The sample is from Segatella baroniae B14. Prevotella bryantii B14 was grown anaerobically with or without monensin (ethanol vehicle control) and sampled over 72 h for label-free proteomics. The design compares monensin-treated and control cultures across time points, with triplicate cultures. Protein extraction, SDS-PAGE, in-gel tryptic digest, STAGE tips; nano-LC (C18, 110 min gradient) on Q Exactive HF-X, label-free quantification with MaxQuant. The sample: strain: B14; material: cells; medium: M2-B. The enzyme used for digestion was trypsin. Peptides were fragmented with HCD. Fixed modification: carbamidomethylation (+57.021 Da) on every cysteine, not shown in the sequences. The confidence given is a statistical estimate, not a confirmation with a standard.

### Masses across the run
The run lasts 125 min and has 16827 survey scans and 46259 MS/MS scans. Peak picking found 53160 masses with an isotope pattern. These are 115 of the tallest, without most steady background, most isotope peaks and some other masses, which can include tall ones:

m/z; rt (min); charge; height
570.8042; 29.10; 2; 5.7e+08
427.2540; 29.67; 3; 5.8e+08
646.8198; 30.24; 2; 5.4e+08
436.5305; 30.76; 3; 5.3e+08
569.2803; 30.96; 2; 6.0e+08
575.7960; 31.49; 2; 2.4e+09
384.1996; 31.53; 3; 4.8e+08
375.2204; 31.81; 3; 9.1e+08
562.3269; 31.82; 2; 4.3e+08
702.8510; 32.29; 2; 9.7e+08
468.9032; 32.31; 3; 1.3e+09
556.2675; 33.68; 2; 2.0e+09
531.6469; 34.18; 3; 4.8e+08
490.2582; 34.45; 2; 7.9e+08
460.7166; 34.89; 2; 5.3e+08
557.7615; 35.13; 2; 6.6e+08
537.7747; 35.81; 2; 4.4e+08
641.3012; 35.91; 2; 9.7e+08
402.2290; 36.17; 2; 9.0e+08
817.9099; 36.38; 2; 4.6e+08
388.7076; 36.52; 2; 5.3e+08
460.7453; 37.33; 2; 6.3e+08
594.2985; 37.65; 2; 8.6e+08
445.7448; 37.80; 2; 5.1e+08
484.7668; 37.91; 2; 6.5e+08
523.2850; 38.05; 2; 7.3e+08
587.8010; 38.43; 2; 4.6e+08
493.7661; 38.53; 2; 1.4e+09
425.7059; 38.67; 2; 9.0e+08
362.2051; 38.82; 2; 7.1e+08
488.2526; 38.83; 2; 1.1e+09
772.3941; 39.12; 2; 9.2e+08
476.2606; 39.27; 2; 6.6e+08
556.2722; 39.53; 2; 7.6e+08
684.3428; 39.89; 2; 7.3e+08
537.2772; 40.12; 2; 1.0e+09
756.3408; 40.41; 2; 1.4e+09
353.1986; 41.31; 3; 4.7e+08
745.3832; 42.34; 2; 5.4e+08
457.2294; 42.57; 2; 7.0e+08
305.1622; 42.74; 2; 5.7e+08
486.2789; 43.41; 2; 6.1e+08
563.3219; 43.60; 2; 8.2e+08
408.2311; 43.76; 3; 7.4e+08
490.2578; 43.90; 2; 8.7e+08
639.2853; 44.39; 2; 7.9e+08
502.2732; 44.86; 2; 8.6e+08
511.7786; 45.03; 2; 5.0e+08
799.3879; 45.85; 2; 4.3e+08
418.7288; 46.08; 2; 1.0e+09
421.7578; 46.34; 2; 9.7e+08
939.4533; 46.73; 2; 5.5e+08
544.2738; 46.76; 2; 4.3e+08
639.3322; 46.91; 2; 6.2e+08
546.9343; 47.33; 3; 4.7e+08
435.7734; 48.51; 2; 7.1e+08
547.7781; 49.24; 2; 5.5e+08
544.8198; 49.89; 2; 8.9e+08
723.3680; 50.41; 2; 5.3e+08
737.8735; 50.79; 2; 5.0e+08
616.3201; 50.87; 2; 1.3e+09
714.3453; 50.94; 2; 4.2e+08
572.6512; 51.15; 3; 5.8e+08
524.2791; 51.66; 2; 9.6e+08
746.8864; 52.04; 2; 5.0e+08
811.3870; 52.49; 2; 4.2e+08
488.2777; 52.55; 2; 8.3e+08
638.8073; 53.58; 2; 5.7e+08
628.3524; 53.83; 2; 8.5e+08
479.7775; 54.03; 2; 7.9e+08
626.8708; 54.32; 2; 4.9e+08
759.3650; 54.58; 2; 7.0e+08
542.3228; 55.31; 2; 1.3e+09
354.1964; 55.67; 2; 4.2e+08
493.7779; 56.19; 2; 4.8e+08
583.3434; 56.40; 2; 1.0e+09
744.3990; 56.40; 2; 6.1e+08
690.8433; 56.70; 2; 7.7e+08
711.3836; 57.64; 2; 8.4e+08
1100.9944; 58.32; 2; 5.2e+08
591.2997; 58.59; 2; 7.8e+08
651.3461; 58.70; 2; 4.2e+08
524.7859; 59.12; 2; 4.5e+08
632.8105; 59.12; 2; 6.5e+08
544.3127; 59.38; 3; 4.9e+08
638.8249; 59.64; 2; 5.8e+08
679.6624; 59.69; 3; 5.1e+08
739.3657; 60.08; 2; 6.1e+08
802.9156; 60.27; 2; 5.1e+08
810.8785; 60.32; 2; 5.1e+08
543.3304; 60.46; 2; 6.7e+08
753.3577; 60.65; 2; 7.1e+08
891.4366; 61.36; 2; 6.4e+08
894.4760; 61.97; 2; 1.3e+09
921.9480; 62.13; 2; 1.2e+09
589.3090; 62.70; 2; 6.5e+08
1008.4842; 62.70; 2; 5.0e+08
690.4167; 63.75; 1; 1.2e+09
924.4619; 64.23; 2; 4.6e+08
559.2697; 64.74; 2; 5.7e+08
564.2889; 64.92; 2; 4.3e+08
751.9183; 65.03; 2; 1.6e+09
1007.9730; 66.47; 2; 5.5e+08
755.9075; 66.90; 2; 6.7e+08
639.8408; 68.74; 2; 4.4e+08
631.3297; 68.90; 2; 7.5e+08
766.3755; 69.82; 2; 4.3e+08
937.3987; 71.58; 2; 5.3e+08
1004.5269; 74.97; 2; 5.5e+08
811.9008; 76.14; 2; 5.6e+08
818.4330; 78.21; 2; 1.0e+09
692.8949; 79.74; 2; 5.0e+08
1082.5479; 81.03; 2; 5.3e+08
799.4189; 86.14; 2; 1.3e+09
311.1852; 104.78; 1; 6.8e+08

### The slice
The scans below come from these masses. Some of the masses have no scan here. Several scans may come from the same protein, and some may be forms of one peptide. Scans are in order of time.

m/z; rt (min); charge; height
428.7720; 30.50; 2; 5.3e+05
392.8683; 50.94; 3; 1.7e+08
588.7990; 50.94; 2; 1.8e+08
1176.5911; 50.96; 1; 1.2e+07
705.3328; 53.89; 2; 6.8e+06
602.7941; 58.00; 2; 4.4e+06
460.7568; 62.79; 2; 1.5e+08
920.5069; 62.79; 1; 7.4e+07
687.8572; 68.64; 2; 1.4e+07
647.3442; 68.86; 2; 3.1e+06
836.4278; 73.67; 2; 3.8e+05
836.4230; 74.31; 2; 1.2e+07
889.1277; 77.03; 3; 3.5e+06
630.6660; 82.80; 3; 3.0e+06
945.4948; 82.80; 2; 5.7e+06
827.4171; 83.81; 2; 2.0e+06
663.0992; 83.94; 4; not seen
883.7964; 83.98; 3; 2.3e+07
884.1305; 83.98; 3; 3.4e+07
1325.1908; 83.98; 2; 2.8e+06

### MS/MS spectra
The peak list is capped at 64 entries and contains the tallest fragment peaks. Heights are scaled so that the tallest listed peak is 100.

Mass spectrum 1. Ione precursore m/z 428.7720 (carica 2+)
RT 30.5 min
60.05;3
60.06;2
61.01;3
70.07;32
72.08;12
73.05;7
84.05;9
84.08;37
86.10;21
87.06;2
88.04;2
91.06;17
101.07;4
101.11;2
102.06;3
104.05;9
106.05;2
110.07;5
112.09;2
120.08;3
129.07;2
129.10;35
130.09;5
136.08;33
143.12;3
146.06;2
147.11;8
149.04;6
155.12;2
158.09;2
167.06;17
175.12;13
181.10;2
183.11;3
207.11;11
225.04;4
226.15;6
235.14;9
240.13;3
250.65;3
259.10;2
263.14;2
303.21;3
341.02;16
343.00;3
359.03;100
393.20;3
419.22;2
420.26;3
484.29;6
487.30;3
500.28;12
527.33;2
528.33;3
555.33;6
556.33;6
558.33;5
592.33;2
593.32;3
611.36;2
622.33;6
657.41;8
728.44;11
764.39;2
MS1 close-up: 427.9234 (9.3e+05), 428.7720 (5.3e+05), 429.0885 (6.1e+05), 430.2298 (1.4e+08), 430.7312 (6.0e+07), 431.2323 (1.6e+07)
Fragment annotation: 175.12 (y1), 487.30 (y4), 657.41 (y6), 728.44 (y7), 484.29 (b5), 158.09 (y1-NH3), 183.11 (b2-NH3), 240.13 (b3-NH3), 101.11 (a1), 420.26 (precursor-NH3²⁺), 72.08 (imm(V)), 84.08 (imm(K-NH3)), 86.10 (imm(L/I)), 87.06 (imm(N)), 112.09 (imm(R-NH3))
Proposed sequence: KAGINVVR
ID confidence: 0.99

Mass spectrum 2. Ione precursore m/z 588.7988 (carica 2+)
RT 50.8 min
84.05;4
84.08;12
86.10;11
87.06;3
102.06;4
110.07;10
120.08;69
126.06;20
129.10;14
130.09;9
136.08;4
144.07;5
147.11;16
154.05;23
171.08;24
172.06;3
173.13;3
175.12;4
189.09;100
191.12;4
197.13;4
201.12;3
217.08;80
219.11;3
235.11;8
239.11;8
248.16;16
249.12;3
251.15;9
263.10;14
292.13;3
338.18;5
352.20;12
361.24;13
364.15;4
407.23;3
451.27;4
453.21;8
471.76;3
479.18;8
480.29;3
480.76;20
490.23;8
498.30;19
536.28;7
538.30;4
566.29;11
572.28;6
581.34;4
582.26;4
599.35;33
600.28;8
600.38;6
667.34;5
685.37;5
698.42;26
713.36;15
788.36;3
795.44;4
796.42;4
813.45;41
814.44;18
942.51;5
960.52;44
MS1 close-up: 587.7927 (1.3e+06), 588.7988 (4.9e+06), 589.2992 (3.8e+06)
Fragment annotation: 147.11 (y1), 248.16 (y2), 361.24 (y3), 498.30 (y4), 599.35 (y5), 698.42 (y6), 813.45 (y7), 407.23 (y7²⁺), 960.52 (y8), 480.76 (y8²⁺), 217.08 (b2), 364.15 (b3), 479.18 (b4), 129.10 (y1-H2O), 130.09 (y1-NH3), 480.29 (y4-H2O), 581.34 (y5-H2O), 795.44 (y7-H2O), 796.42 (y7-NH3), 942.51 (y8-H2O), 471.76 (y8-H2O²⁺), 536.28 (y9-H2O²⁺), 189.09 (a2), 173.13 (internal-VT-CO), 201.12 (internal-VT), 235.11 (internal-FD-CO), 239.11 (internal-TH), 251.15 (internal-HL), 263.10 (internal-FD), 338.18 (internal-VTH), 352.20 (internal-THL), 451.27 (internal-VTHL), 84.05 (imm(E-H2O)), 84.08 (imm(K-NH3)), 86.10 (imm(L/I)), 102.06 (imm(E)), 110.07 (imm(H)), 120.08 (imm(F))
Proposed sequence: SEFDVTHLTK
ID confidence: 0.99

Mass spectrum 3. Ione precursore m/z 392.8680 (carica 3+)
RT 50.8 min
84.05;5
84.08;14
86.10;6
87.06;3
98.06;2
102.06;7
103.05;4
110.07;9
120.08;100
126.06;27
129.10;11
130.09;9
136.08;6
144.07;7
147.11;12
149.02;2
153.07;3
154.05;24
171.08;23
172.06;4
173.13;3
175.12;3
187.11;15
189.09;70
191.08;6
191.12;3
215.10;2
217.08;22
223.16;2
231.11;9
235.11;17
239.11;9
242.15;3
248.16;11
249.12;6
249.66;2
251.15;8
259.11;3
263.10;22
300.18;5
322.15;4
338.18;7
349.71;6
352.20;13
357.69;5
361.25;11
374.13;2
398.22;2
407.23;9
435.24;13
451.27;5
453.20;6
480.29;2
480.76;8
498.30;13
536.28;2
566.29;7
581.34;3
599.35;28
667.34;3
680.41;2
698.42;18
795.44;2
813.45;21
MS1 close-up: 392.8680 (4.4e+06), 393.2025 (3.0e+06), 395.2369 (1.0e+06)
Same neutral mass as scan 2, at another charge and at about the same time. Recurring here: that scan's y2, y3, y4, y5, y6, y7, y7²⁺ and y8²⁺.
Fragment annotation: 147.11 (y1), 248.16 (y2), 361.25 (y3), 498.30 (y4), 249.66 (y4²⁺), 599.35 (y5), 300.18 (y5²⁺), 698.42 (y6), 349.71 (y6²⁺), 813.45 (y7), 407.23 (y7²⁺), 480.76 (y8²⁺), 217.08 (b2), 129.10 (y1-H2O), 130.09 (y1-NH3), 480.29 (y4-H2O), 581.34 (y5-H2O), 680.41 (y6-H2O), 795.44 (y7-H2O), 398.22 (y7-H2O²⁺), 536.28 (y9-H2O²⁺), 189.09 (a2), 187.11 (internal-DV-CO), 215.10 (internal-DV), 223.16 (internal-HL-CO), 235.11 (internal-FD-CO), 239.11 (internal-TH), 251.15 (internal-HL), 263.10 (internal-FD), 338.18 (internal-VTH), 352.20 (internal-THL), 451.27 (internal-VTHL), 84.05 (imm(E-H2O)), 84.08 (imm(K-NH3)), 86.10 (imm(L/I)), 102.06 (imm(E)), 110.07 (imm(H)), 120.08 (imm(F))
Proposed sequence: SEFDVTHLTK
ID confidence: 0.99

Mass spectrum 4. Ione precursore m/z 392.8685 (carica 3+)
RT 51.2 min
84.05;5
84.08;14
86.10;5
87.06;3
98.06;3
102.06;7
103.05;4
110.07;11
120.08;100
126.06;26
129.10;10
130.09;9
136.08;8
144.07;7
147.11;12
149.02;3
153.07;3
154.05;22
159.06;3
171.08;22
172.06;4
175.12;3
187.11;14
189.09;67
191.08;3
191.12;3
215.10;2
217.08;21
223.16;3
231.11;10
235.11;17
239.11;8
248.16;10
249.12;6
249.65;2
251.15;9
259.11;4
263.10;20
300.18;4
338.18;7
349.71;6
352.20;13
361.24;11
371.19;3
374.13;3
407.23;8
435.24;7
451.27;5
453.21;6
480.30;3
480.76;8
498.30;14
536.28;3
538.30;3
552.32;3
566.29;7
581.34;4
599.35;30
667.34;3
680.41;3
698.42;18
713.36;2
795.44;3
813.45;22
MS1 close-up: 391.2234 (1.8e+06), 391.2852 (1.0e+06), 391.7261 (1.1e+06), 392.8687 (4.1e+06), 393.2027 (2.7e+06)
The same neutral mass as scan 2, at another charge and at about the same time. Shared peaks include that scan's y2, y3, y4, y5, y6, y7, y7²⁺ and y8²⁺.
Fragment annotation: 147.11 (y1), 248.16 (y2), 361.24 (y3), 498.30 (y4), 249.65 (y4²⁺), 599.35 (y5), 300.18 (y5²⁺), 698.42 (y6), 349.71 (y6²⁺), 813.45 (y7), 407.23 (y7²⁺), 480.76 (y8²⁺), 217.08 (b2), 129.10 (y1-H2O), 130.09 (y1-NH3), 480.30 (y4-H2O), 581.34 (y5-H2O), 680.41 (y6-H2O), 795.44 (y7-H2O), 536.28 (y9-H2O²⁺), 189.09 (a2), 187.11 (internal-DV-CO), 215.10 (internal-DV), 223.16 (internal-HL-CO), 235.11 (internal-FD-CO), 239.11 (internal-TH), 251.15 (internal-HL), 263.10 (internal-FD), 338.18 (internal-VTH), 352.20 (internal-THL), 451.27 (internal-VTHL), 453.21 (internal-DVTH), 84.05 (imm(E-H2O)), 84.08 (imm(K-NH3)), 86.10 (imm(L/I)), 102.06 (imm(E)), 110.07 (imm(H)), 120.08 (imm(F))
Proposed sequence: SEFDVTHLTK
ID confidence: 0.99

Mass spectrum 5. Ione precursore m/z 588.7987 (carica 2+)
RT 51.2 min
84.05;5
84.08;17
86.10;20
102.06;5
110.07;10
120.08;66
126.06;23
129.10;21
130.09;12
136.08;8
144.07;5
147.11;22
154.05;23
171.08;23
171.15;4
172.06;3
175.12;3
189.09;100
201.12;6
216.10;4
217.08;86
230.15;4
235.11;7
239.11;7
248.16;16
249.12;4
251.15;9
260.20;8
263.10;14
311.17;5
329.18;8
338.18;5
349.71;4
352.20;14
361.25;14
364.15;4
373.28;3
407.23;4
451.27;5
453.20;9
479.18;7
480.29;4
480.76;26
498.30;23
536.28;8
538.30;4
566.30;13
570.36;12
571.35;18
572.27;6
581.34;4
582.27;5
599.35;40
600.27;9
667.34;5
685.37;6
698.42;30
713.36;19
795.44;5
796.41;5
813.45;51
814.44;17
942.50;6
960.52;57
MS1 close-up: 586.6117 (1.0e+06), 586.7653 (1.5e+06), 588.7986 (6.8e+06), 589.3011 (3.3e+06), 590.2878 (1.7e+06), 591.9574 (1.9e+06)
The same precursor as scan 2 and at about the same time. The peaks in common include that scan's y3, y4, y5, y6, y7, y7²⁺, y8 and y8²⁺.
Fragment annotation: 147.11 (y1), 248.16 (y2), 361.25 (y3), 498.30 (y4), 599.35 (y5), 698.42 (y6), 349.71 (y6²⁺), 813.45 (y7), 407.23 (y7²⁺), 960.52 (y8), 480.76 (y8²⁺), 217.08 (b2), 364.15 (b3), 479.18 (b4), 129.10 (y1-H2O), 130.09 (y1-NH3), 230.15 (y2-H2O), 480.29 (y4-H2O), 581.34 (y5-H2O), 795.44 (y7-H2O), 796.41 (y7-NH3), 942.50 (y8-H2O), 536.28 (y9-H2O²⁺), 189.09 (a2), 201.12 (internal-VT), 235.11 (internal-FD-CO), 239.11 (internal-TH), 251.15 (internal-HL), 263.10 (internal-FD), 338.18 (internal-VTH), 352.20 (internal-THL), 451.27 (internal-VTHL), 84.05 (imm(E-H2O)), 84.08 (imm(K-NH3)), 86.10 (imm(L/I)), 102.06 (imm(E)), 110.07 (imm(H)), 120.08 (imm(F))
Proposed sequence: SEFDVTHLTK
ID confidence: 0.99

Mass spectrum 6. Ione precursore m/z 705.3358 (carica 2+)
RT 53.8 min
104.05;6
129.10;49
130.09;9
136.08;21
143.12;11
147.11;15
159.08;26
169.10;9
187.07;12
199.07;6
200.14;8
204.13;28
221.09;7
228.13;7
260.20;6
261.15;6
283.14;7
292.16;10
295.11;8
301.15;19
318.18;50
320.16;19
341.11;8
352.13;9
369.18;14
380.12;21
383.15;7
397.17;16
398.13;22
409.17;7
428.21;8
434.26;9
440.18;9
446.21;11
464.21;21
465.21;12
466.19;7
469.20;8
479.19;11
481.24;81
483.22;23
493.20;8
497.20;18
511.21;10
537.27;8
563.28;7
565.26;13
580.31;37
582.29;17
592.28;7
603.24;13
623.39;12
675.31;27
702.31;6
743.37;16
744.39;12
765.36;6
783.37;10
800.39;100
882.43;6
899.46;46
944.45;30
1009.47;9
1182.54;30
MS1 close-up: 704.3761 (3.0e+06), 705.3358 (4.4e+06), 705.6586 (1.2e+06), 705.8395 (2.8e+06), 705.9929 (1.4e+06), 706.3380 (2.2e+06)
Fragment annotation: 147.11 (y1), 204.13 (y2), 318.18 (y3), 481.24 (y4), 580.31 (y5), 743.37 (y6), 800.39 (y7), 899.46 (y8), 1182.54 (y11), 228.13 (b3), 511.21 (b6), 129.10 (y1-H2O), 130.09 (y1-NH3), 301.15 (y3-NH3), 464.21 (y4-NH3), 563.28 (y5-NH3), 783.37 (y7-NH3), 882.43 (y8-NH3), 493.20 (b6-H2O), 592.28 (b7-H2O), 200.14 (a3), 483.22 (a6), 159.08 (internal-GE-CO), 187.07 (internal-GE), 221.09 (internal-GY), 320.16 (internal-VGY), 383.15 (internal-N(-nh3)GEV), 397.17 (internal-IN(-nh3)GE), 136.08 (imm(Y))
Proposed sequence: GGIN(-nh3)GEVGYVYNGK
ID confidence: 0.70

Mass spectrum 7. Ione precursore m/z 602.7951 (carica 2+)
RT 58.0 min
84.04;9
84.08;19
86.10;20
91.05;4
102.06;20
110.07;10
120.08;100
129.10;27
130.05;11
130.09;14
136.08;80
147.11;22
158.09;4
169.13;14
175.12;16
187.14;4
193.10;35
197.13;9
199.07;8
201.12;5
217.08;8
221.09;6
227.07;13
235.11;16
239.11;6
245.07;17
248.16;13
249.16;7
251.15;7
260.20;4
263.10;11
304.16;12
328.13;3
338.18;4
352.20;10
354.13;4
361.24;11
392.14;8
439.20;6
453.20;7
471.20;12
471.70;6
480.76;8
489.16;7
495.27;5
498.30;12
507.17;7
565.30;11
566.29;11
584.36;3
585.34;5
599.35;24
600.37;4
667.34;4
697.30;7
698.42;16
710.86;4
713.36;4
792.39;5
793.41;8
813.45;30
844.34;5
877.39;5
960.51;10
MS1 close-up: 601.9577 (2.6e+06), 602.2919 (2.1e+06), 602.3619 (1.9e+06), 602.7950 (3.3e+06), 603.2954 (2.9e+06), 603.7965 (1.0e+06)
Fragment annotation: 147.11 (y1), 248.16 (y2), 361.24 (y3), 498.30 (y4), 599.35 (y5), 698.42 (y6), 813.45 (y7), 960.51 (y8), 480.76 (y8²⁺), 245.07 (b2), 392.14 (b3), 507.17 (b4), 129.10 (y1-H2O), 130.09 (y1-NH3), 227.07 (b2-H2O), 489.16 (b4-H2O), 217.08 (a2), 201.12 (internal-VT), 235.11 (internal-FD-CO), 239.11 (internal-TH), 251.15 (internal-HL), 263.10 (internal-FD), 338.18 (internal-VTH), 352.20 (internal-THL), 84.04 (imm(E-H2O)), 84.08 (imm(K-NH3)), 86.10 (imm(L/I)), 102.06 (imm(E)), 110.07 (imm(H)), 120.08 (imm(F))
Proposed sequence: (fo)-SEFDVTHLTK
ID confidence: 0.45
Runners-up: S(fo)EFDVTHLTK, probability 0.40
Same sequence; the site is what is uncertain.

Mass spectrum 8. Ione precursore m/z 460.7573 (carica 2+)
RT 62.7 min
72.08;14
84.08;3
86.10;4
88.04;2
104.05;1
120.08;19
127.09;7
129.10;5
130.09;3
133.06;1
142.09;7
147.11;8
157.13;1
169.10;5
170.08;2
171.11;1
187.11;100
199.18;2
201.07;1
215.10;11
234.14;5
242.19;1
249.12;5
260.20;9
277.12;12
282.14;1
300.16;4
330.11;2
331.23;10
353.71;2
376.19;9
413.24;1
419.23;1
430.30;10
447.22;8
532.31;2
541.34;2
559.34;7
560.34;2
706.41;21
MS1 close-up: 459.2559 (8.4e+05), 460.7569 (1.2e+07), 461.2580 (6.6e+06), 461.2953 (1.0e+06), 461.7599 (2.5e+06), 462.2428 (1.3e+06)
Fragment annotation: 147.11 (y1), 260.20 (y2), 331.23 (y3), 430.30 (y4), 559.34 (y5), 706.41 (y6), 353.71 (y6²⁺), 215.10 (b2), 129.10 (y1-H2O), 130.09 (y1-NH3), 242.19 (y2-H2O), 541.34 (y5-H2O), 88.04 (a1), 187.11 (a2), 171.11 (internal-VA), 249.12 (internal-FE-CO), 277.12 (internal-FE), 282.14 (internal-EVA-H2O), 300.16 (internal-EVA), 376.19 (internal-VFE), 413.24 (internal-EVAL), 447.22 (internal-FEVA), 72.08 (imm(V)), 84.08 (imm(K-NH3)), 86.10 (imm(L/I)), 120.08 (imm(F))
Proposed sequence: DVFEVALK
ID confidence: 0.99

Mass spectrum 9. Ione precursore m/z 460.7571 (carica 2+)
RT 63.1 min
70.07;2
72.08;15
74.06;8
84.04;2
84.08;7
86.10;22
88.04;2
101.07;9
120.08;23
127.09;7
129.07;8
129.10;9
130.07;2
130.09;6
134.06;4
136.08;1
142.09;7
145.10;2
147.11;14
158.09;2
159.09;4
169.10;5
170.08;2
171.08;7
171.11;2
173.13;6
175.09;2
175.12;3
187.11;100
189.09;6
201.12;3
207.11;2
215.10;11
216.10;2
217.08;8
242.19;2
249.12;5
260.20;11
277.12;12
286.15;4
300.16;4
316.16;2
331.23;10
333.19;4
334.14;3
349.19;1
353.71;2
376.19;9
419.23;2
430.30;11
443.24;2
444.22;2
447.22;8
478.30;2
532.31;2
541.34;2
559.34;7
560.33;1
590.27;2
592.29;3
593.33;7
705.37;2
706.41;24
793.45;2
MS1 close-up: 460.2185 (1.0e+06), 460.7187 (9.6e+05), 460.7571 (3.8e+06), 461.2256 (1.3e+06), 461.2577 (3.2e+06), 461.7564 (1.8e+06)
The same precursor as scan 8 and at about the same time. The peaks in common include scan 8's b2, y1, y2, y3, y4, y5, y6 and y6²⁺.
Fragment annotation: 147.11 (y1), 260.20 (y2), 331.23 (y3), 430.30 (y4), 559.34 (y5), 706.41 (y6), 353.71 (y6²⁺), 215.10 (b2), 129.10 (y1-H2O), 130.09 (y1-NH3), 242.19 (y2-H2O), 541.34 (y5-H2O), 88.04 (a1), 187.11 (a2), 171.11 (internal-VA), 249.12 (internal-FE-CO), 277.12 (internal-FE), 300.16 (internal-EVA), 376.19 (internal-VFE), 447.22 (internal-FEVA), 72.08 (imm(V)), 84.04 (imm(E-H2O)), 84.08 (imm(K-NH3)), 86.10 (imm(L/I)), 120.08 (imm(F))
Proposed sequence: DVFEVALK
ID confidence: 0.99

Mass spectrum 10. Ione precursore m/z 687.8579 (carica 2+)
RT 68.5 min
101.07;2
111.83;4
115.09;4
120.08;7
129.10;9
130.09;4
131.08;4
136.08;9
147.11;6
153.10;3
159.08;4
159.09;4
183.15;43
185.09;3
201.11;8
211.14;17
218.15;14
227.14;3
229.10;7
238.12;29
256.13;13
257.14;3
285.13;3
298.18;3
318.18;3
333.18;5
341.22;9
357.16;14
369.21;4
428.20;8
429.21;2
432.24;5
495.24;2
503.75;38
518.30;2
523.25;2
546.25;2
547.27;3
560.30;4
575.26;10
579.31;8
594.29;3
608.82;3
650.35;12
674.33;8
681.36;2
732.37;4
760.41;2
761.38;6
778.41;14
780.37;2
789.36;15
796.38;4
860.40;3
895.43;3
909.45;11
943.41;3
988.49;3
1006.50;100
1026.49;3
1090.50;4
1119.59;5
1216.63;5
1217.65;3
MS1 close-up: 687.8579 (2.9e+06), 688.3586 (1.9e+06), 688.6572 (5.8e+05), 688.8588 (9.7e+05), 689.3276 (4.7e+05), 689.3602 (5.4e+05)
Fragment annotation: 147.11 (y1), 218.15 (y2), 333.18 (y3), 432.24 (y4), 579.31 (y5), 650.35 (y6), 778.41 (y7), 909.45 (y8), 1006.50 (y9), 503.75 (y9²⁺), 1119.59 (y10), 560.30 (y10²⁺), 1216.63 (y11), 608.82 (y11²⁺), 159.08 (b2), 256.13 (b3), 369.21 (b4), 129.10 (y1-H2O), 130.09 (y1-NH3), 760.41 (y7-H2O), 761.38 (y7-NH3), 988.49 (y9-H2O), 495.24 (y9-NH3²⁺), 238.12 (b3-H2O), 131.08 (a2), 341.22 (a4), 183.15 (internal-PL-CO), 185.09 (internal-SP), 201.11 (internal-PM-CO), 211.14 (internal-PL), 229.10 (internal-PM), 298.18 (internal-SPL), 318.18 (internal-AFV), 357.16 (internal-PMQ), 428.20 (internal-PMQA), 575.26 (internal-PMQAF), 674.33 (internal-PMQAFV), 101.07 (imm(Q)), 120.08 (imm(F))
Proposed sequence: ASPLPMQAFVDAK
ID confidence: 0.99

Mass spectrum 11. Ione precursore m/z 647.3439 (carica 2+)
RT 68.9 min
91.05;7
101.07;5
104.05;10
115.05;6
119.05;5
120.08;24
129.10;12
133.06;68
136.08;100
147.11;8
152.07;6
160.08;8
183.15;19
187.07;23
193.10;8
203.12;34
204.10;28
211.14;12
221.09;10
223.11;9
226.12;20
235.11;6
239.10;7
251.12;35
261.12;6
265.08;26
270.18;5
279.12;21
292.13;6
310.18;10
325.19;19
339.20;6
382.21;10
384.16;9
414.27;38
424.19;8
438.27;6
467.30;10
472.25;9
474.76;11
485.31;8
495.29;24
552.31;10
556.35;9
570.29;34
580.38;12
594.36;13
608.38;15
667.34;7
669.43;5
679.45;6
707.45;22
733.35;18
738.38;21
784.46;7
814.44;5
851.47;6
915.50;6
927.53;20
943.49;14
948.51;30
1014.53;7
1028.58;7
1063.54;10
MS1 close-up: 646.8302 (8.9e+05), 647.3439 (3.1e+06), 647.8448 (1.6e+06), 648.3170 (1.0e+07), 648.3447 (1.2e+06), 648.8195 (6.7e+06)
Fragment annotation: 133.06 (y1), 204.10 (y2), 424.19 (y4), 211.14 (b2), 339.20 (b3), 438.27 (b4), 495.29 (b5), 608.38 (b6), 707.45 (b7), 927.53 (b9), 115.05 (y1-H2O), 187.07 (y2-NH3), 183.15 (a2), 467.30 (a5), 580.38 (a6), 679.45 (a7), 270.18 (internal-VGI), 292.13 (internal-GYA), 325.19 (internal-PQV), 382.21 (internal-PQVG), 384.16 (internal-YGY), 594.36 (internal-PQVGIV), 101.07 (imm(Q)), 136.08 (imm(Y))
Proposed sequence: LPQVGIVYGYAN
ID confidence: 0.99

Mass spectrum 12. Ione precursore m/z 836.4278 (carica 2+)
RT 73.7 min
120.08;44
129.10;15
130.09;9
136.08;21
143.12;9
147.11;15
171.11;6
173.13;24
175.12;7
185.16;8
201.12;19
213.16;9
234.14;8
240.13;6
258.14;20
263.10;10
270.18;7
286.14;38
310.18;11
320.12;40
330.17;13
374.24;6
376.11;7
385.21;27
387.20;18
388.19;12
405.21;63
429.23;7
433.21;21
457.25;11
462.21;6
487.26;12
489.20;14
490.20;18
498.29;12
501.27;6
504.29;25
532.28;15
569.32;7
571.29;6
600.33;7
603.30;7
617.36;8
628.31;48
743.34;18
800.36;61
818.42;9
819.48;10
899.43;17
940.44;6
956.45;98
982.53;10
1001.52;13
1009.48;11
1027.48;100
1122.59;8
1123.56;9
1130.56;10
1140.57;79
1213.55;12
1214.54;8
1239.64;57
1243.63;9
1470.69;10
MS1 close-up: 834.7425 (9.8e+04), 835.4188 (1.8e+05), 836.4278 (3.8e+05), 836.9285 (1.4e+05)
Fragment annotation: 147.11 (y1), 310.18 (y2), 457.25 (y3), 571.29 (y4), 628.31 (y5), 743.34 (y6), 800.36 (y7), 899.43 (y8), 956.45 (y9), 1027.48 (y10), 1140.57 (y11), 1239.64 (y12), 263.10 (b2), 320.12 (b3), 433.21 (b4), 532.28 (b5), 129.10 (y1-H2O), 130.09 (y1-NH3), 405.21 (a4), 504.29 (a5), 143.12 (internal-GI-CO), 171.11 (internal-GI), 185.16 (internal-IV-CO), 213.16 (internal-IV), 270.18 (internal-GIV), 286.14 (internal-DGI), 385.21 (internal-DGIV), 120.08 (imm(F)), 136.08 (imm(Y))
Proposed sequence: FDGIVLAGVGDGNFYK
ID confidence: 0.90

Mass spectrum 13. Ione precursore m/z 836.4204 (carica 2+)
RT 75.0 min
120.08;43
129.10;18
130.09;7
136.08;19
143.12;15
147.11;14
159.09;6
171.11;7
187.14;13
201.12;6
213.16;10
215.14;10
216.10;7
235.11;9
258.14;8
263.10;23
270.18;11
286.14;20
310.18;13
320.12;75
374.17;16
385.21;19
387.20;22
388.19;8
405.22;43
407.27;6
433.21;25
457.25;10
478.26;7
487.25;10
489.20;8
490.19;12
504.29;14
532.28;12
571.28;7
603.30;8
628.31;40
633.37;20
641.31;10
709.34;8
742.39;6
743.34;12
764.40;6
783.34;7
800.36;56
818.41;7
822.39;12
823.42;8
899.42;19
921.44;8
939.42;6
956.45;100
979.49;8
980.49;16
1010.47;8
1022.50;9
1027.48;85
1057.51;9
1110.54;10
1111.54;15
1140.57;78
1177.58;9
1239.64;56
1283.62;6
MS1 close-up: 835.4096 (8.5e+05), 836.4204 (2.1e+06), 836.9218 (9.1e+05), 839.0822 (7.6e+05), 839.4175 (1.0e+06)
The same precursor as scan 12. Shared peaks include that scan's y5, y6, y7, y8, y9, y10, y11 and y12.
Fragment annotation: 147.11 (y1), 310.18 (y2), 628.31 (y5), 743.34 (y6), 800.36 (y7), 899.42 (y8), 956.45 (y9), 1027.48 (y10), 1140.57 (y11), 1239.64 (y12), 263.10 (b2), 320.12 (b3), 433.21 (b4), 532.28 (b5), 129.10 (y1-H2O), 130.09 (y1-NH3), 939.42 (y9-NH3), 235.11 (a2), 405.22 (a4), 143.12 (internal-GI-CO), 171.11 (internal-GI), 213.16 (internal-IV), 270.18 (internal-GIV), 286.14 (internal-DGI), 385.21 (internal-DGIV), 120.08 (imm(F)), 136.08 (imm(Y))
Proposed sequence: FDGIVLAGVGDGNFYK
ID confidence: 0.99

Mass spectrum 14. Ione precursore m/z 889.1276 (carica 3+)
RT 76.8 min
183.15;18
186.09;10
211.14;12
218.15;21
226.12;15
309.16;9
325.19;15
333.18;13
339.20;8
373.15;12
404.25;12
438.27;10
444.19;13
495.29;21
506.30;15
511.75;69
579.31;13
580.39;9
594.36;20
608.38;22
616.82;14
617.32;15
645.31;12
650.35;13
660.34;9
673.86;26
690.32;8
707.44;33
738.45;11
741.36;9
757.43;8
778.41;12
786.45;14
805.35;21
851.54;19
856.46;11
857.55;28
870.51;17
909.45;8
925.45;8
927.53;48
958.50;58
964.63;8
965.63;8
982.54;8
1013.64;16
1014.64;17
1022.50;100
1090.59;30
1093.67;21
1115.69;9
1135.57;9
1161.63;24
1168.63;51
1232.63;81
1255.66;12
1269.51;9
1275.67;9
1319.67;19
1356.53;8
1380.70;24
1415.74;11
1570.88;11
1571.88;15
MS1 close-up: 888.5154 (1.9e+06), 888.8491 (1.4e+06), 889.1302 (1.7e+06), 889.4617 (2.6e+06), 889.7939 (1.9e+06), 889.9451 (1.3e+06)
Relative to scan 10, the neutral mass is about 1290.66 Da heavier. Recurring here: that scan's y2, y3, y5, y6 and y7.
Fragment annotation: 218.15 (y2), 333.18 (y3), 579.31 (y5), 650.35 (y6), 778.41 (y7), 925.45 (y8), 1022.50 (y9), 511.75 (y9²⁺), 1135.57 (y10), 1232.63 (y11), 616.82 (y11²⁺), 1319.67 (y12), 660.34 (y12²⁺), 211.14 (b2), 339.20 (b3), 438.27 (b4), 495.29 (b5), 608.38 (b6), 707.44 (b7), 870.51 (b8), 927.53 (b9), 1090.59 (b10), 1161.63 (b11), 1275.67 (b12), 958.50 (y9-CH4SO), 1168.63 (y11-CH4SO), 1255.66 (y12-CH4SO), 1415.74 (b14-H2O), 183.15 (a2), 186.09 (internal-AN), 226.12 (internal-PQ), 325.19 (internal-PQV), 373.15 (internal-PM(ox)Q), 444.19 (internal-PM(ox)QA), 594.36 (internal-PQVGIV), 617.32 (y11²⁺ isotope)
Proposed sequence: LPQVGIVYGYANASPLPM(ox)QAFVDAK
ID confidence: 0.99
Probable second peptide in the scan: GLLKPGATIIEPTSGNTGVGLALVSAVK/3 at m/z 888.51, with 404.25 (y4), 738.45 (b8), 851.54 (b9), 964.63 (b10), 1013.64 (y11), 1093.67 (b11), 1570.88 (y17)

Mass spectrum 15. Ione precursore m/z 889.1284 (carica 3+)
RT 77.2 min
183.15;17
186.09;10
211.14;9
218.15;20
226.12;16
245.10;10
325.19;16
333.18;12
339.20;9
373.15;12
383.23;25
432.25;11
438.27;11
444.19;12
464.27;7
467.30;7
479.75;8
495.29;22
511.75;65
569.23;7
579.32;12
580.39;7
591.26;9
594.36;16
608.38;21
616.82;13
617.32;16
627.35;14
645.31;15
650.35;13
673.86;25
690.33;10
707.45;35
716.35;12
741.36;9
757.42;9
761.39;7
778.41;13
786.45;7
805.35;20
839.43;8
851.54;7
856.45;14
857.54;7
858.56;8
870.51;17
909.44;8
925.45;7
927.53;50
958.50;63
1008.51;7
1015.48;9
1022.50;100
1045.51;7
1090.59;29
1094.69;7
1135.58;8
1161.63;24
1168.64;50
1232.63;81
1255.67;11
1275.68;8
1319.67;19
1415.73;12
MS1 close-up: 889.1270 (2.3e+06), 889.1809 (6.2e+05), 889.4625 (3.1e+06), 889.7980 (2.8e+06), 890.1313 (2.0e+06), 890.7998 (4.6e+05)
Same precursor as scan 14 and at about the same time. Recurring here: that scan's y7, y8, y9, y9²⁺, y10, y11, y11²⁺ and y12.
Fragment annotation: 218.15 (y2), 333.18 (y3), 432.25 (y4), 579.32 (y5), 650.35 (y6), 778.41 (y7), 925.45 (y8), 1022.50 (y9), 511.75 (y9²⁺), 1135.58 (y10), 1232.63 (y11), 616.82 (y11²⁺), 1319.67 (y12), 211.14 (b2), 339.20 (b3), 438.27 (b4), 495.29 (b5), 608.38 (b6), 707.45 (b7), 870.51 (b8), 927.53 (b9), 1090.59 (b10), 1161.63 (b11), 1275.68 (b12), 761.39 (y7-NH3), 958.50 (y9-CH4SO), 479.75 (y9-CH4SO²⁺), 1168.64 (y11-CH4SO), 1255.67 (y12-CH4SO), 1415.73 (b14-H2O), 183.15 (a2), 467.30 (a5), 186.09 (internal-AN), 226.12 (internal-PQ), 245.10 (internal-PM(ox)), 325.19 (internal-PQV), 373.15 (internal-PM(ox)Q), 444.19 (internal-PM(ox)QA), 591.26 (internal-PM(ox)QAF), 594.36 (internal-PQVGIV), 690.33 (internal-PM(ox)QAFV), 617.32 (y11²⁺ isotope)
Proposed sequence: LPQVGIVYGYANASPLPM(ox)QAFVDAK
ID confidence: 0.98

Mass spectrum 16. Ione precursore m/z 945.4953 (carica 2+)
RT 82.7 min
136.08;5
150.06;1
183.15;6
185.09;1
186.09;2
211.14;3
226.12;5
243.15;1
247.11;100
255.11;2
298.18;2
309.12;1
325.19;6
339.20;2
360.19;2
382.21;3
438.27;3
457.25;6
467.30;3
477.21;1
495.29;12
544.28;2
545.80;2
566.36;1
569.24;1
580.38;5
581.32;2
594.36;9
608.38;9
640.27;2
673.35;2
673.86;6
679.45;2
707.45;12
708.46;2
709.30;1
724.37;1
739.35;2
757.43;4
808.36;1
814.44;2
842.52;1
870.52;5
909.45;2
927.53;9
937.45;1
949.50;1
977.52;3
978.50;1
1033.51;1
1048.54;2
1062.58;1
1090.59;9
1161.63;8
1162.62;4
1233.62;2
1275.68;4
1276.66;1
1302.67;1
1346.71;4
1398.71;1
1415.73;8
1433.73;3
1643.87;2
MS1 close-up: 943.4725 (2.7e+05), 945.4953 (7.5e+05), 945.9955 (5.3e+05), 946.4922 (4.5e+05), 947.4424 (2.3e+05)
Relative to scan 11, this peptide measures about 596.30 Da heavier. Shared peaks include that scan's b2, b3, b4, b5, b6, b7 and b9.
Fragment annotation: 150.06 (y1), 247.11 (y2), 360.19 (y3), 457.25 (y4), 544.28 (y5), 211.14 (b2), 339.20 (b3), 438.27 (b4), 495.29 (b5), 608.38 (b6), 707.45 (b7), 870.52 (b8), 927.53 (b9), 1090.59 (b10), 1161.63 (b11), 1275.68 (b12), 1346.71 (b13), 1433.73 (b14), 1643.87 (b16), 1415.73 (b14-H2O), 183.15 (a2), 467.30 (a5), 580.38 (a6), 679.45 (a7), 842.52 (a8), 185.09 (internal-SP), 186.09 (internal-AN), 226.12 (internal-PQ), 298.18 (internal-SPL), 325.19 (internal-PQV), 382.21 (internal-PQVG), 594.36 (internal-PQVGIV), 136.08 (imm(Y))
Proposed sequence: LPQVGIVYGYANASPLPM
ID confidence: 0.99

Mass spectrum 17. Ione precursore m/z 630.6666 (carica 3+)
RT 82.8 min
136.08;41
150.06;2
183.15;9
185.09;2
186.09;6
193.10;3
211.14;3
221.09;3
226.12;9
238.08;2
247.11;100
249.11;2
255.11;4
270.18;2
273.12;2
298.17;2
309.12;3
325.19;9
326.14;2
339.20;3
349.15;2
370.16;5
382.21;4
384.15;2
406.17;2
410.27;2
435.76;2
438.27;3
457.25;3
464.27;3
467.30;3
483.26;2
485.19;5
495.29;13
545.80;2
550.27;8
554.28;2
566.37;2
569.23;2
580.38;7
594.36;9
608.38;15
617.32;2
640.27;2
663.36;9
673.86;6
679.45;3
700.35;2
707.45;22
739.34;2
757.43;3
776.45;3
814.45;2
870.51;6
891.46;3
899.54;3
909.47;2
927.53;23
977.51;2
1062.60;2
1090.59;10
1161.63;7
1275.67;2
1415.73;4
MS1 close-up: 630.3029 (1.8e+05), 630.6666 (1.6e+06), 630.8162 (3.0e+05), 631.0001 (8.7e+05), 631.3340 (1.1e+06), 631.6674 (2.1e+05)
The same neutral mass as scan 16, in a different charge state and at about the same time. The peaks in common include that scan's b8, b9, b10, b11, b12, y1, y2 and y4.
Fragment annotation: 150.06 (y1), 247.11 (y2), 457.25 (y4), 211.14 (b2), 339.20 (b3), 438.27 (b4), 495.29 (b5), 608.38 (b6), 707.45 (b7), 870.51 (b8), 927.53 (b9), 1090.59 (b10), 1161.63 (b11), 1275.67 (b12), 1415.73 (b14-H2O), 183.15 (a2), 410.27 (a4), 467.30 (a5), 580.38 (a6), 679.45 (a7), 899.54 (a9), 1062.60 (a10), 185.09 (internal-SP), 186.09 (internal-AN), 193.10 (internal-YG-CO), 221.09 (internal-YG), 226.12 (internal-PQ), 255.11 (internal-NAS-H2O), 270.18 (internal-VGI), 273.12 (internal-NAS), 298.17 (internal-SPL), 325.19 (internal-PQV), 349.15 (internal-YAN), 382.21 (internal-PQVG), 384.15 (internal-YGY), 406.17 (internal-GYAN), 594.36 (internal-PQVGIV), 136.08 (imm(Y))
Proposed sequence: LPQVGIVYGYANASPLPM
ID confidence: 0.99

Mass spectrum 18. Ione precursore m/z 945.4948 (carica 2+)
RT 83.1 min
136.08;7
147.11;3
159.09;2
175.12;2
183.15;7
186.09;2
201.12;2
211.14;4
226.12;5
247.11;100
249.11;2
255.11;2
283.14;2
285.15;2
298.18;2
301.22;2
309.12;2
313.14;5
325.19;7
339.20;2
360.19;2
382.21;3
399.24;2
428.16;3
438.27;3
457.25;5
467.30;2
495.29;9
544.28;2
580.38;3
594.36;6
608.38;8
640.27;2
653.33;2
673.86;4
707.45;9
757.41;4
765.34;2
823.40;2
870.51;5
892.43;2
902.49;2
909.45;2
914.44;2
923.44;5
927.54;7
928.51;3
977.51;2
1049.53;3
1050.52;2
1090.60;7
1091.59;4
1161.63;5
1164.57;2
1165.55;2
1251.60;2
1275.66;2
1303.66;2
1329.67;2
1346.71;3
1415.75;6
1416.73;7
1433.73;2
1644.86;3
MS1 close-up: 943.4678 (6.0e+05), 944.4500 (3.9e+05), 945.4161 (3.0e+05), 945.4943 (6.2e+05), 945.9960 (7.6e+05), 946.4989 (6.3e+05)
The same precursor as scan 16 and at about the same time. Shared peaks include that scan's b11, b12, b13, b14, y2, y3, y4 and y5.
Fragment annotation: 247.11 (y2), 360.19 (y3), 457.25 (y4), 544.28 (y5), 211.14 (b2), 339.20 (b3), 438.27 (b4), 495.29 (b5), 608.38 (b6), 707.45 (b7), 870.51 (b8), 927.54 (b9), 1090.60 (b10), 1161.63 (b11), 1275.66 (b12), 1346.71 (b13), 1433.73 (b14), 1165.55 (y11-H2O), 1329.67 (b13-NH3), 1415.75 (b14-H2O), 1416.73 (b14-NH3), 183.15 (a2), 467.30 (a5), 580.38 (a6), 186.09 (internal-AN), 226.12 (internal-PQ), 298.18 (internal-SPL), 325.19 (internal-PQV), 382.21 (internal-PQVG), 594.36 (internal-PQVGIV), 136.08 (imm(Y))
Proposed sequence: LPQVGIVYGYANASPLPM
ID confidence: 0.99

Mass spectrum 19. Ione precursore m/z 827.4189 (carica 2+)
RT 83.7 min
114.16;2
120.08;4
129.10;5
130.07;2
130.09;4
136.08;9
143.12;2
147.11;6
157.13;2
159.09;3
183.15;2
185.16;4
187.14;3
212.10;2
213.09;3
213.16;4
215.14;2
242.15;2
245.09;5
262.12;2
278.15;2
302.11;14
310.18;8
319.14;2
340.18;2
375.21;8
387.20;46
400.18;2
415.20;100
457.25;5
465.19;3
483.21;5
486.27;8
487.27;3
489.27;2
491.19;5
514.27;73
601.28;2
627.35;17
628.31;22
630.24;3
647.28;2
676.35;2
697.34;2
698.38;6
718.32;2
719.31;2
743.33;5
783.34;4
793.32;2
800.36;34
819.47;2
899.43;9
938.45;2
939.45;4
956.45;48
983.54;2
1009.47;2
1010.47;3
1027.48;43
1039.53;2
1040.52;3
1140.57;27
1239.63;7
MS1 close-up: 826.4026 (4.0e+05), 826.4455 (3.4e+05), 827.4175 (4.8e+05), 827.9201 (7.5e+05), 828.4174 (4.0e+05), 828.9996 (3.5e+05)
Relative to scan 13, this peptide measures about 18.00 Da lighter. Recurring here: scan 13's y5, y6, y7, y8, y9, y10, y11 and y12. Moved by the same mass: that scan's b2 to 245.09, b3 to 302.11, b4 to 415.20, b5 to 514.27.
Fragment annotation: 147.11 (y1), 310.18 (y2), 457.25 (y3), 628.31 (y5), 743.33 (y6), 800.36 (y7), 899.43 (y8), 956.45 (y9), 1027.48 (y10), 1140.57 (y11), 1239.63 (y12), 245.09 (b2), 302.11 (b3), 415.20 (b4), 514.27 (b5), 627.35 (b6), 698.38 (b7), 129.10 (y1-H2O), 130.09 (y1-NH3), 783.34 (y7-NH3), 938.45 (y9-H2O), 1009.47 (y10-H2O), 1010.47 (y10-NH3), 387.20 (a4), 486.27 (a5), 185.16 (internal-IV-CO), 213.16 (internal-IV), 242.15 (internal-LAG), 262.12 (internal-NF), 319.14 (internal-GNF), 120.08 (imm(F)), 136.08 (imm(Y))
Proposed sequence: FD(-h2o)GIVLAGVGDGNFYK
ID confidence: 0.85

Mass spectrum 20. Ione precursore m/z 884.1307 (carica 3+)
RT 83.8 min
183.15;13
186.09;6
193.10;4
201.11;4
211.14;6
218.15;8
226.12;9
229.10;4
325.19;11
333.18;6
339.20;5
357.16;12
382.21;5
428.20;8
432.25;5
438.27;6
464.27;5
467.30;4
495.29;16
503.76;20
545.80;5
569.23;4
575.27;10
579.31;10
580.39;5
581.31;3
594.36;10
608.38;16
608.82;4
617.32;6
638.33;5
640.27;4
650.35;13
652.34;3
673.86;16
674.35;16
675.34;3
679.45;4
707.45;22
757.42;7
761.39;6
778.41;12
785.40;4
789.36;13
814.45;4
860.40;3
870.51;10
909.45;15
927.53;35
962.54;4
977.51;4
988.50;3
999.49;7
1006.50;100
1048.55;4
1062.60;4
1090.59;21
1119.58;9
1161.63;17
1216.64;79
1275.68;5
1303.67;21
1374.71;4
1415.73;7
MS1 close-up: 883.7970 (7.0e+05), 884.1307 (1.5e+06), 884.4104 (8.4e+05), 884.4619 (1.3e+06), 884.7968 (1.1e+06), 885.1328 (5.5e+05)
Fragment annotation: 218.15 (y2), 333.18 (y3), 432.25 (y4), 579.31 (y5), 650.35 (y6), 778.41 (y7), 909.45 (y8), 1006.50 (y9), 503.76 (y9²⁺), 1119.58 (y10), 1216.64 (y11), 608.82 (y11²⁺), 1303.67 (y12), 652.34 (y12²⁺), 1374.71 (y13), 211.14 (b2), 339.20 (b3), 438.27 (b4), 495.29 (b5), 608.38 (b6), 707.45 (b7), 870.51 (b8), 927.53 (b9), 1090.59 (b10), 1161.63 (b11), 1275.68 (b12), 761.39 (y7-NH3), 988.50 (y9-H2O), 1415.73 (b14-H2O), 183.15 (a2), 467.30 (a5), 679.45 (a7), 1062.60 (a10), 186.09 (internal-AN), 201.11 (internal-PM-CO), 226.12 (internal-PQ), 229.10 (internal-PM), 325.19 (internal-PQV), 357.16 (internal-PMQ), 382.21 (internal-PQVG), 428.20 (internal-PMQA), 575.27 (internal-PMQAF), 594.36 (internal-PQVGIV), 638.33 (internal-PLPMQA)
Proposed sequence: LPQVGIVYGYANASPLPMQAFVDAK via the M+1 peak
ID confidence: 0.95
Runners-up: PLQVGIVYGYANASPLPMQAFVDAK via the M+1 peak, probability 0.05
The order of two neighbouring residues is in doubt.

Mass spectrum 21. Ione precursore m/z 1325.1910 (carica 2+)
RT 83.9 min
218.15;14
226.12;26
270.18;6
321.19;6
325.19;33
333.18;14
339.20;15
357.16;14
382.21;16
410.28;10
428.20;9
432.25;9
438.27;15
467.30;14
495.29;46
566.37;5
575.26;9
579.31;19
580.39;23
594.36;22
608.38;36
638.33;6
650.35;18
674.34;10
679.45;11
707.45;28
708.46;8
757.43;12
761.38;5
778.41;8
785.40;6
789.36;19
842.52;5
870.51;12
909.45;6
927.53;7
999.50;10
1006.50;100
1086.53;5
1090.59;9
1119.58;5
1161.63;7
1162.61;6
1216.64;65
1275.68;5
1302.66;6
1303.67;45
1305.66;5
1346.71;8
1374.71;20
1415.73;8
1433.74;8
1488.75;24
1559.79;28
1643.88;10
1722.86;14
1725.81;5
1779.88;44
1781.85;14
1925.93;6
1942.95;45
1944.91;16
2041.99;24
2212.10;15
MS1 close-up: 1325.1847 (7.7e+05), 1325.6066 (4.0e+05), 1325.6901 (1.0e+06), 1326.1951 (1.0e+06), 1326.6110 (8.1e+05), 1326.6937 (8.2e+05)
Compared with scan 14, the neutral mass is about 15.99 Da lighter. The peaks in common include that scan's b10, b11, b12, y2, y3, y5, y6 and y7. Shifted by that mass: that scan's y8 to 909.45, y9 to 1006.50, y10 to 1119.58, y11 to 1216.64, y12 to 1303.67.
Fragment annotation: 218.15 (y2), 333.18 (y3), 432.25 (y4), 579.31 (y5), 650.35 (y6), 778.41 (y7), 909.45 (y8), 1006.50 (y9), 1119.58 (y10), 1216.64 (y11), 1303.67 (y12), 1374.71 (y13), 1488.75 (y14), 1559.79 (y15), 1722.86 (y16), 1779.88 (y17), 1942.95 (y18), 2041.99 (y19), 2212.10 (y21), 339.20 (b3), 438.27 (b4), 495.29 (b5), 608.38 (b6), 707.45 (b7), 870.51 (b8), 927.53 (b9), 1090.59 (b10), 1161.63 (b11), 1275.68 (b12), 1346.71 (b13), 1433.74 (b14), 1643.88 (b16), 761.38 (y7-NH3), 1925.93 (y18-NH3), 321.19 (b3-H2O), 1415.73 (b14-H2O), 410.28 (a4), 467.30 (a5), 679.45 (a7), 842.52 (a8), 226.12 (internal-PQ), 270.18 (internal-VGI), 325.19 (internal-PQV), 357.16 (internal-PMQ), 382.21 (internal-PQVG), 428.20 (internal-PMQA), 575.26 (internal-PMQAF), 594.36 (internal-PQVGIV), 638.33 (internal-PLPMQA), 674.34 (internal-PMQAFV)
Proposed sequence: LPQVGIVYGYANASPLPMQAFVDAK
ID confidence: 0.99

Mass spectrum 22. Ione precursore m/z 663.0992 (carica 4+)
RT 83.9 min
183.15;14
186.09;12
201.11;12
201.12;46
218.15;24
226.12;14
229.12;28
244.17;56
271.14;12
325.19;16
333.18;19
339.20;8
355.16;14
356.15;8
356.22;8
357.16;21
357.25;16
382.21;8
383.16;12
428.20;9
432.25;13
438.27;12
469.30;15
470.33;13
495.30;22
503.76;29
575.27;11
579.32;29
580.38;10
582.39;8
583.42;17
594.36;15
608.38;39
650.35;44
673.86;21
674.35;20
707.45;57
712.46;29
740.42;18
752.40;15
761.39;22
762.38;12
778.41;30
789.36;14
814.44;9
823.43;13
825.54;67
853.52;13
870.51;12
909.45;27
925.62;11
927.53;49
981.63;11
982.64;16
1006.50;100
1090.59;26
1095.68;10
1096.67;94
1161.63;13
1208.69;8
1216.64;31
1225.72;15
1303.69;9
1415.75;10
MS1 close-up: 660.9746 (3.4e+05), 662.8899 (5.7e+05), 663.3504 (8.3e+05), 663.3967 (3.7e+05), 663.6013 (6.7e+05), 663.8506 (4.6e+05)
The same neutral mass as scan 21, at another charge and at about the same time. Recurring here: that scan's y4, y5, y6, y7, y8, y9, y11 and y12.
Fragment annotation: 218.15 (y2), 333.18 (y3), 432.25 (y4), 579.32 (y5), 650.35 (y6), 778.41 (y7), 909.45 (y8), 1006.50 (y9), 503.76 (y9²⁺), 1216.64 (y11), 1303.69 (y12), 339.20 (b3), 438.27 (b4), 495.30 (b5), 608.38 (b6), 707.45 (b7), 870.51 (b8), 927.53 (b9), 1090.59 (b10), 1161.63 (b11), 201.12 (y2-NH3), 761.39 (y7-NH3), 1415.75 (b14-H2O), 183.15 (a2), 580.38 (a6), 186.09 (internal-AN), 226.12 (internal-PQ), 325.19 (internal-PQV), 357.16 (internal-PMQ), 382.21 (internal-PQVG), 428.20 (internal-PMQA), 575.27 (internal-PMQAF), 594.36 (internal-PQVGIV)
Proposed sequence: LPQVGIVYGYANASPLPMQAFVDAK
ID confidence: 0.99
Probable second peptide in the scan: VENGVLEILLPK/2 at m/z 662.39, with 229.12 (b2), 244.17 (y2), 357.25 (y3), 470.33 (y4), 583.42 (y5), 712.46 (y6), 825.54 (y7), 981.63 (y9), 1095.68 (y10)

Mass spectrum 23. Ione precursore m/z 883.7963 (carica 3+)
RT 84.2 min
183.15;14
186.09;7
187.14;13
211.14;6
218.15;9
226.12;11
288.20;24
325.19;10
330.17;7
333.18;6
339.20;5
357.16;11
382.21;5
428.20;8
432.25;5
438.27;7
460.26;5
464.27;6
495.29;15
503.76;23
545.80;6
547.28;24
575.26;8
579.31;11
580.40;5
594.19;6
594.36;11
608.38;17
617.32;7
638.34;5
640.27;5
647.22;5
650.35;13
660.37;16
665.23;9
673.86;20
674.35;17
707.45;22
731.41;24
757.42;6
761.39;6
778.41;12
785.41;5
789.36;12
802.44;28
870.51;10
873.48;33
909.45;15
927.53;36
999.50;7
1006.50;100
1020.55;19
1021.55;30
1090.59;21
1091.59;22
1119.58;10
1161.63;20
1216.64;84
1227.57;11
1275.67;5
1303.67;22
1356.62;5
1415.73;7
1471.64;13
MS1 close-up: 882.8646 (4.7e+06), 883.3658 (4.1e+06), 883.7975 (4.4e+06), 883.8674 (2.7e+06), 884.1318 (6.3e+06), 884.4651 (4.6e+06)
Same neutral mass as scan 21, in a different charge state and at about the same time. Shared peaks include scan 21's y5, y6, y7, y8, y9, y10, y11 and y12.
Fragment annotation: 218.15 (y2), 333.18 (y3), 432.25 (y4), 579.31 (y5), 650.35 (y6), 778.41 (y7), 909.45 (y8), 1006.50 (y9), 503.76 (y9²⁺), 1119.58 (y10), 1216.64 (y11), 1303.67 (y12), 211.14 (b2), 339.20 (b3), 438.27 (b4), 495.29 (b5), 608.38 (b6), 707.45 (b7), 870.51 (b8), 927.53 (b9), 1090.59 (b10), 1161.63 (b11), 1275.67 (b12), 761.39 (y7-NH3), 1415.73 (b14-H2O), 183.15 (a2), 186.09 (internal-AN), 226.12 (internal-PQ), 325.19 (internal-PQV), 357.16 (internal-PMQ), 382.21 (internal-PQVG), 428.20 (internal-PMQA), 575.26 (internal-PMQAF), 594.36 (internal-PQVGIV), 638.34 (internal-PLPMQA), 1091.59 (b10 isotope)
Proposed sequence: LPQVGIVYGYANASPLPMQAFVDAK
ID confidence: 0.95
Runners-up: PLQVGIVYGYANASPLPMQAFVDAK, probability 0.05
The order of two neighbouring residues is in doubt.

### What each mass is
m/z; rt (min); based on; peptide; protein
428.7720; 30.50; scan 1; KAGINVVR; Putative L-asparaginase (D8DV97)
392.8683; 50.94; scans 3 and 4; SEFDVTHLTK; Putative L-asparaginase (D8DV97)
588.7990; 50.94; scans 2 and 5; SEFDVTHLTK; Putative L-asparaginase (D8DV97)
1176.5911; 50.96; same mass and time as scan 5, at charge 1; SEFDVTHLTK; Putative L-asparaginase (D8DV97)
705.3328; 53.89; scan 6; GGIN(-nh3)GEVGYVYNGK (uncertain); Putative L-asparaginase (D8DV97), if the peptide is right
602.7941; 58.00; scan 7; (fo)-SEFDVTHLTK (site uncertain); Putative L-asparaginase (D8DV97)
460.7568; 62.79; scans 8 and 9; DVFEVALK; Putative L-asparaginase (D8DV97)
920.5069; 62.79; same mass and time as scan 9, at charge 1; DVFEVALK; Putative L-asparaginase (D8DV97)
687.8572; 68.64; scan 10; ASPLPMQAFVDAK; Putative L-asparaginase (D8DV97)
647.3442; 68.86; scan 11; LPQVGIVYGYAN; Putative L-asparaginase (D8DV97)
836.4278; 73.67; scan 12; FDGIVLAGVGDGNFYK; Putative L-asparaginase (D8DV97)
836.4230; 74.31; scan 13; FDGIVLAGVGDGNFYK; Putative L-asparaginase (D8DV97)
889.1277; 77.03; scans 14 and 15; LPQVGIVYGYANASPLPM(ox)QAFVDAK; Putative L-asparaginase (D8DV97)
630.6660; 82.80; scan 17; LPQVGIVYGYANASPLPM; Putative L-asparaginase (D8DV97)
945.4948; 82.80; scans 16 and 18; LPQVGIVYGYANASPLPM; Putative L-asparaginase (D8DV97)
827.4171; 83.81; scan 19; FD(-h2o)GIVLAGVGDGNFYK; Putative L-asparaginase (D8DV97)
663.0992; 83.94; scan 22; LPQVGIVYGYANASPLPMQAFVDAK; Putative L-asparaginase (D8DV97)
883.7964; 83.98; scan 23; LPQVGIVYGYANASPLPMQAFVDAK; Putative L-asparaginase (D8DV97)
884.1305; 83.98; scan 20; LPQVGIVYGYANASPLPMQAFVDAK via the M+1 peak; Putative L-asparaginase (D8DV97)
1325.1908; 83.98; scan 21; LPQVGIVYGYANASPLPMQAFVDAK; Putative L-asparaginase (D8DV97)

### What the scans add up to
- Scans 1, 2, 3, 4, 5, 7, 8, 9, 10, 11, 12, 13, 14, 15, 16, 17, 18, 19, 20, 21, 22 and 23: 8 peptides of Putative L-asparaginase (PBR_1713, D8DV97, Segatella baroniae). These scans cover residues 225-283 and 286-293 of its 350 residues. Scan 6 may belong here too.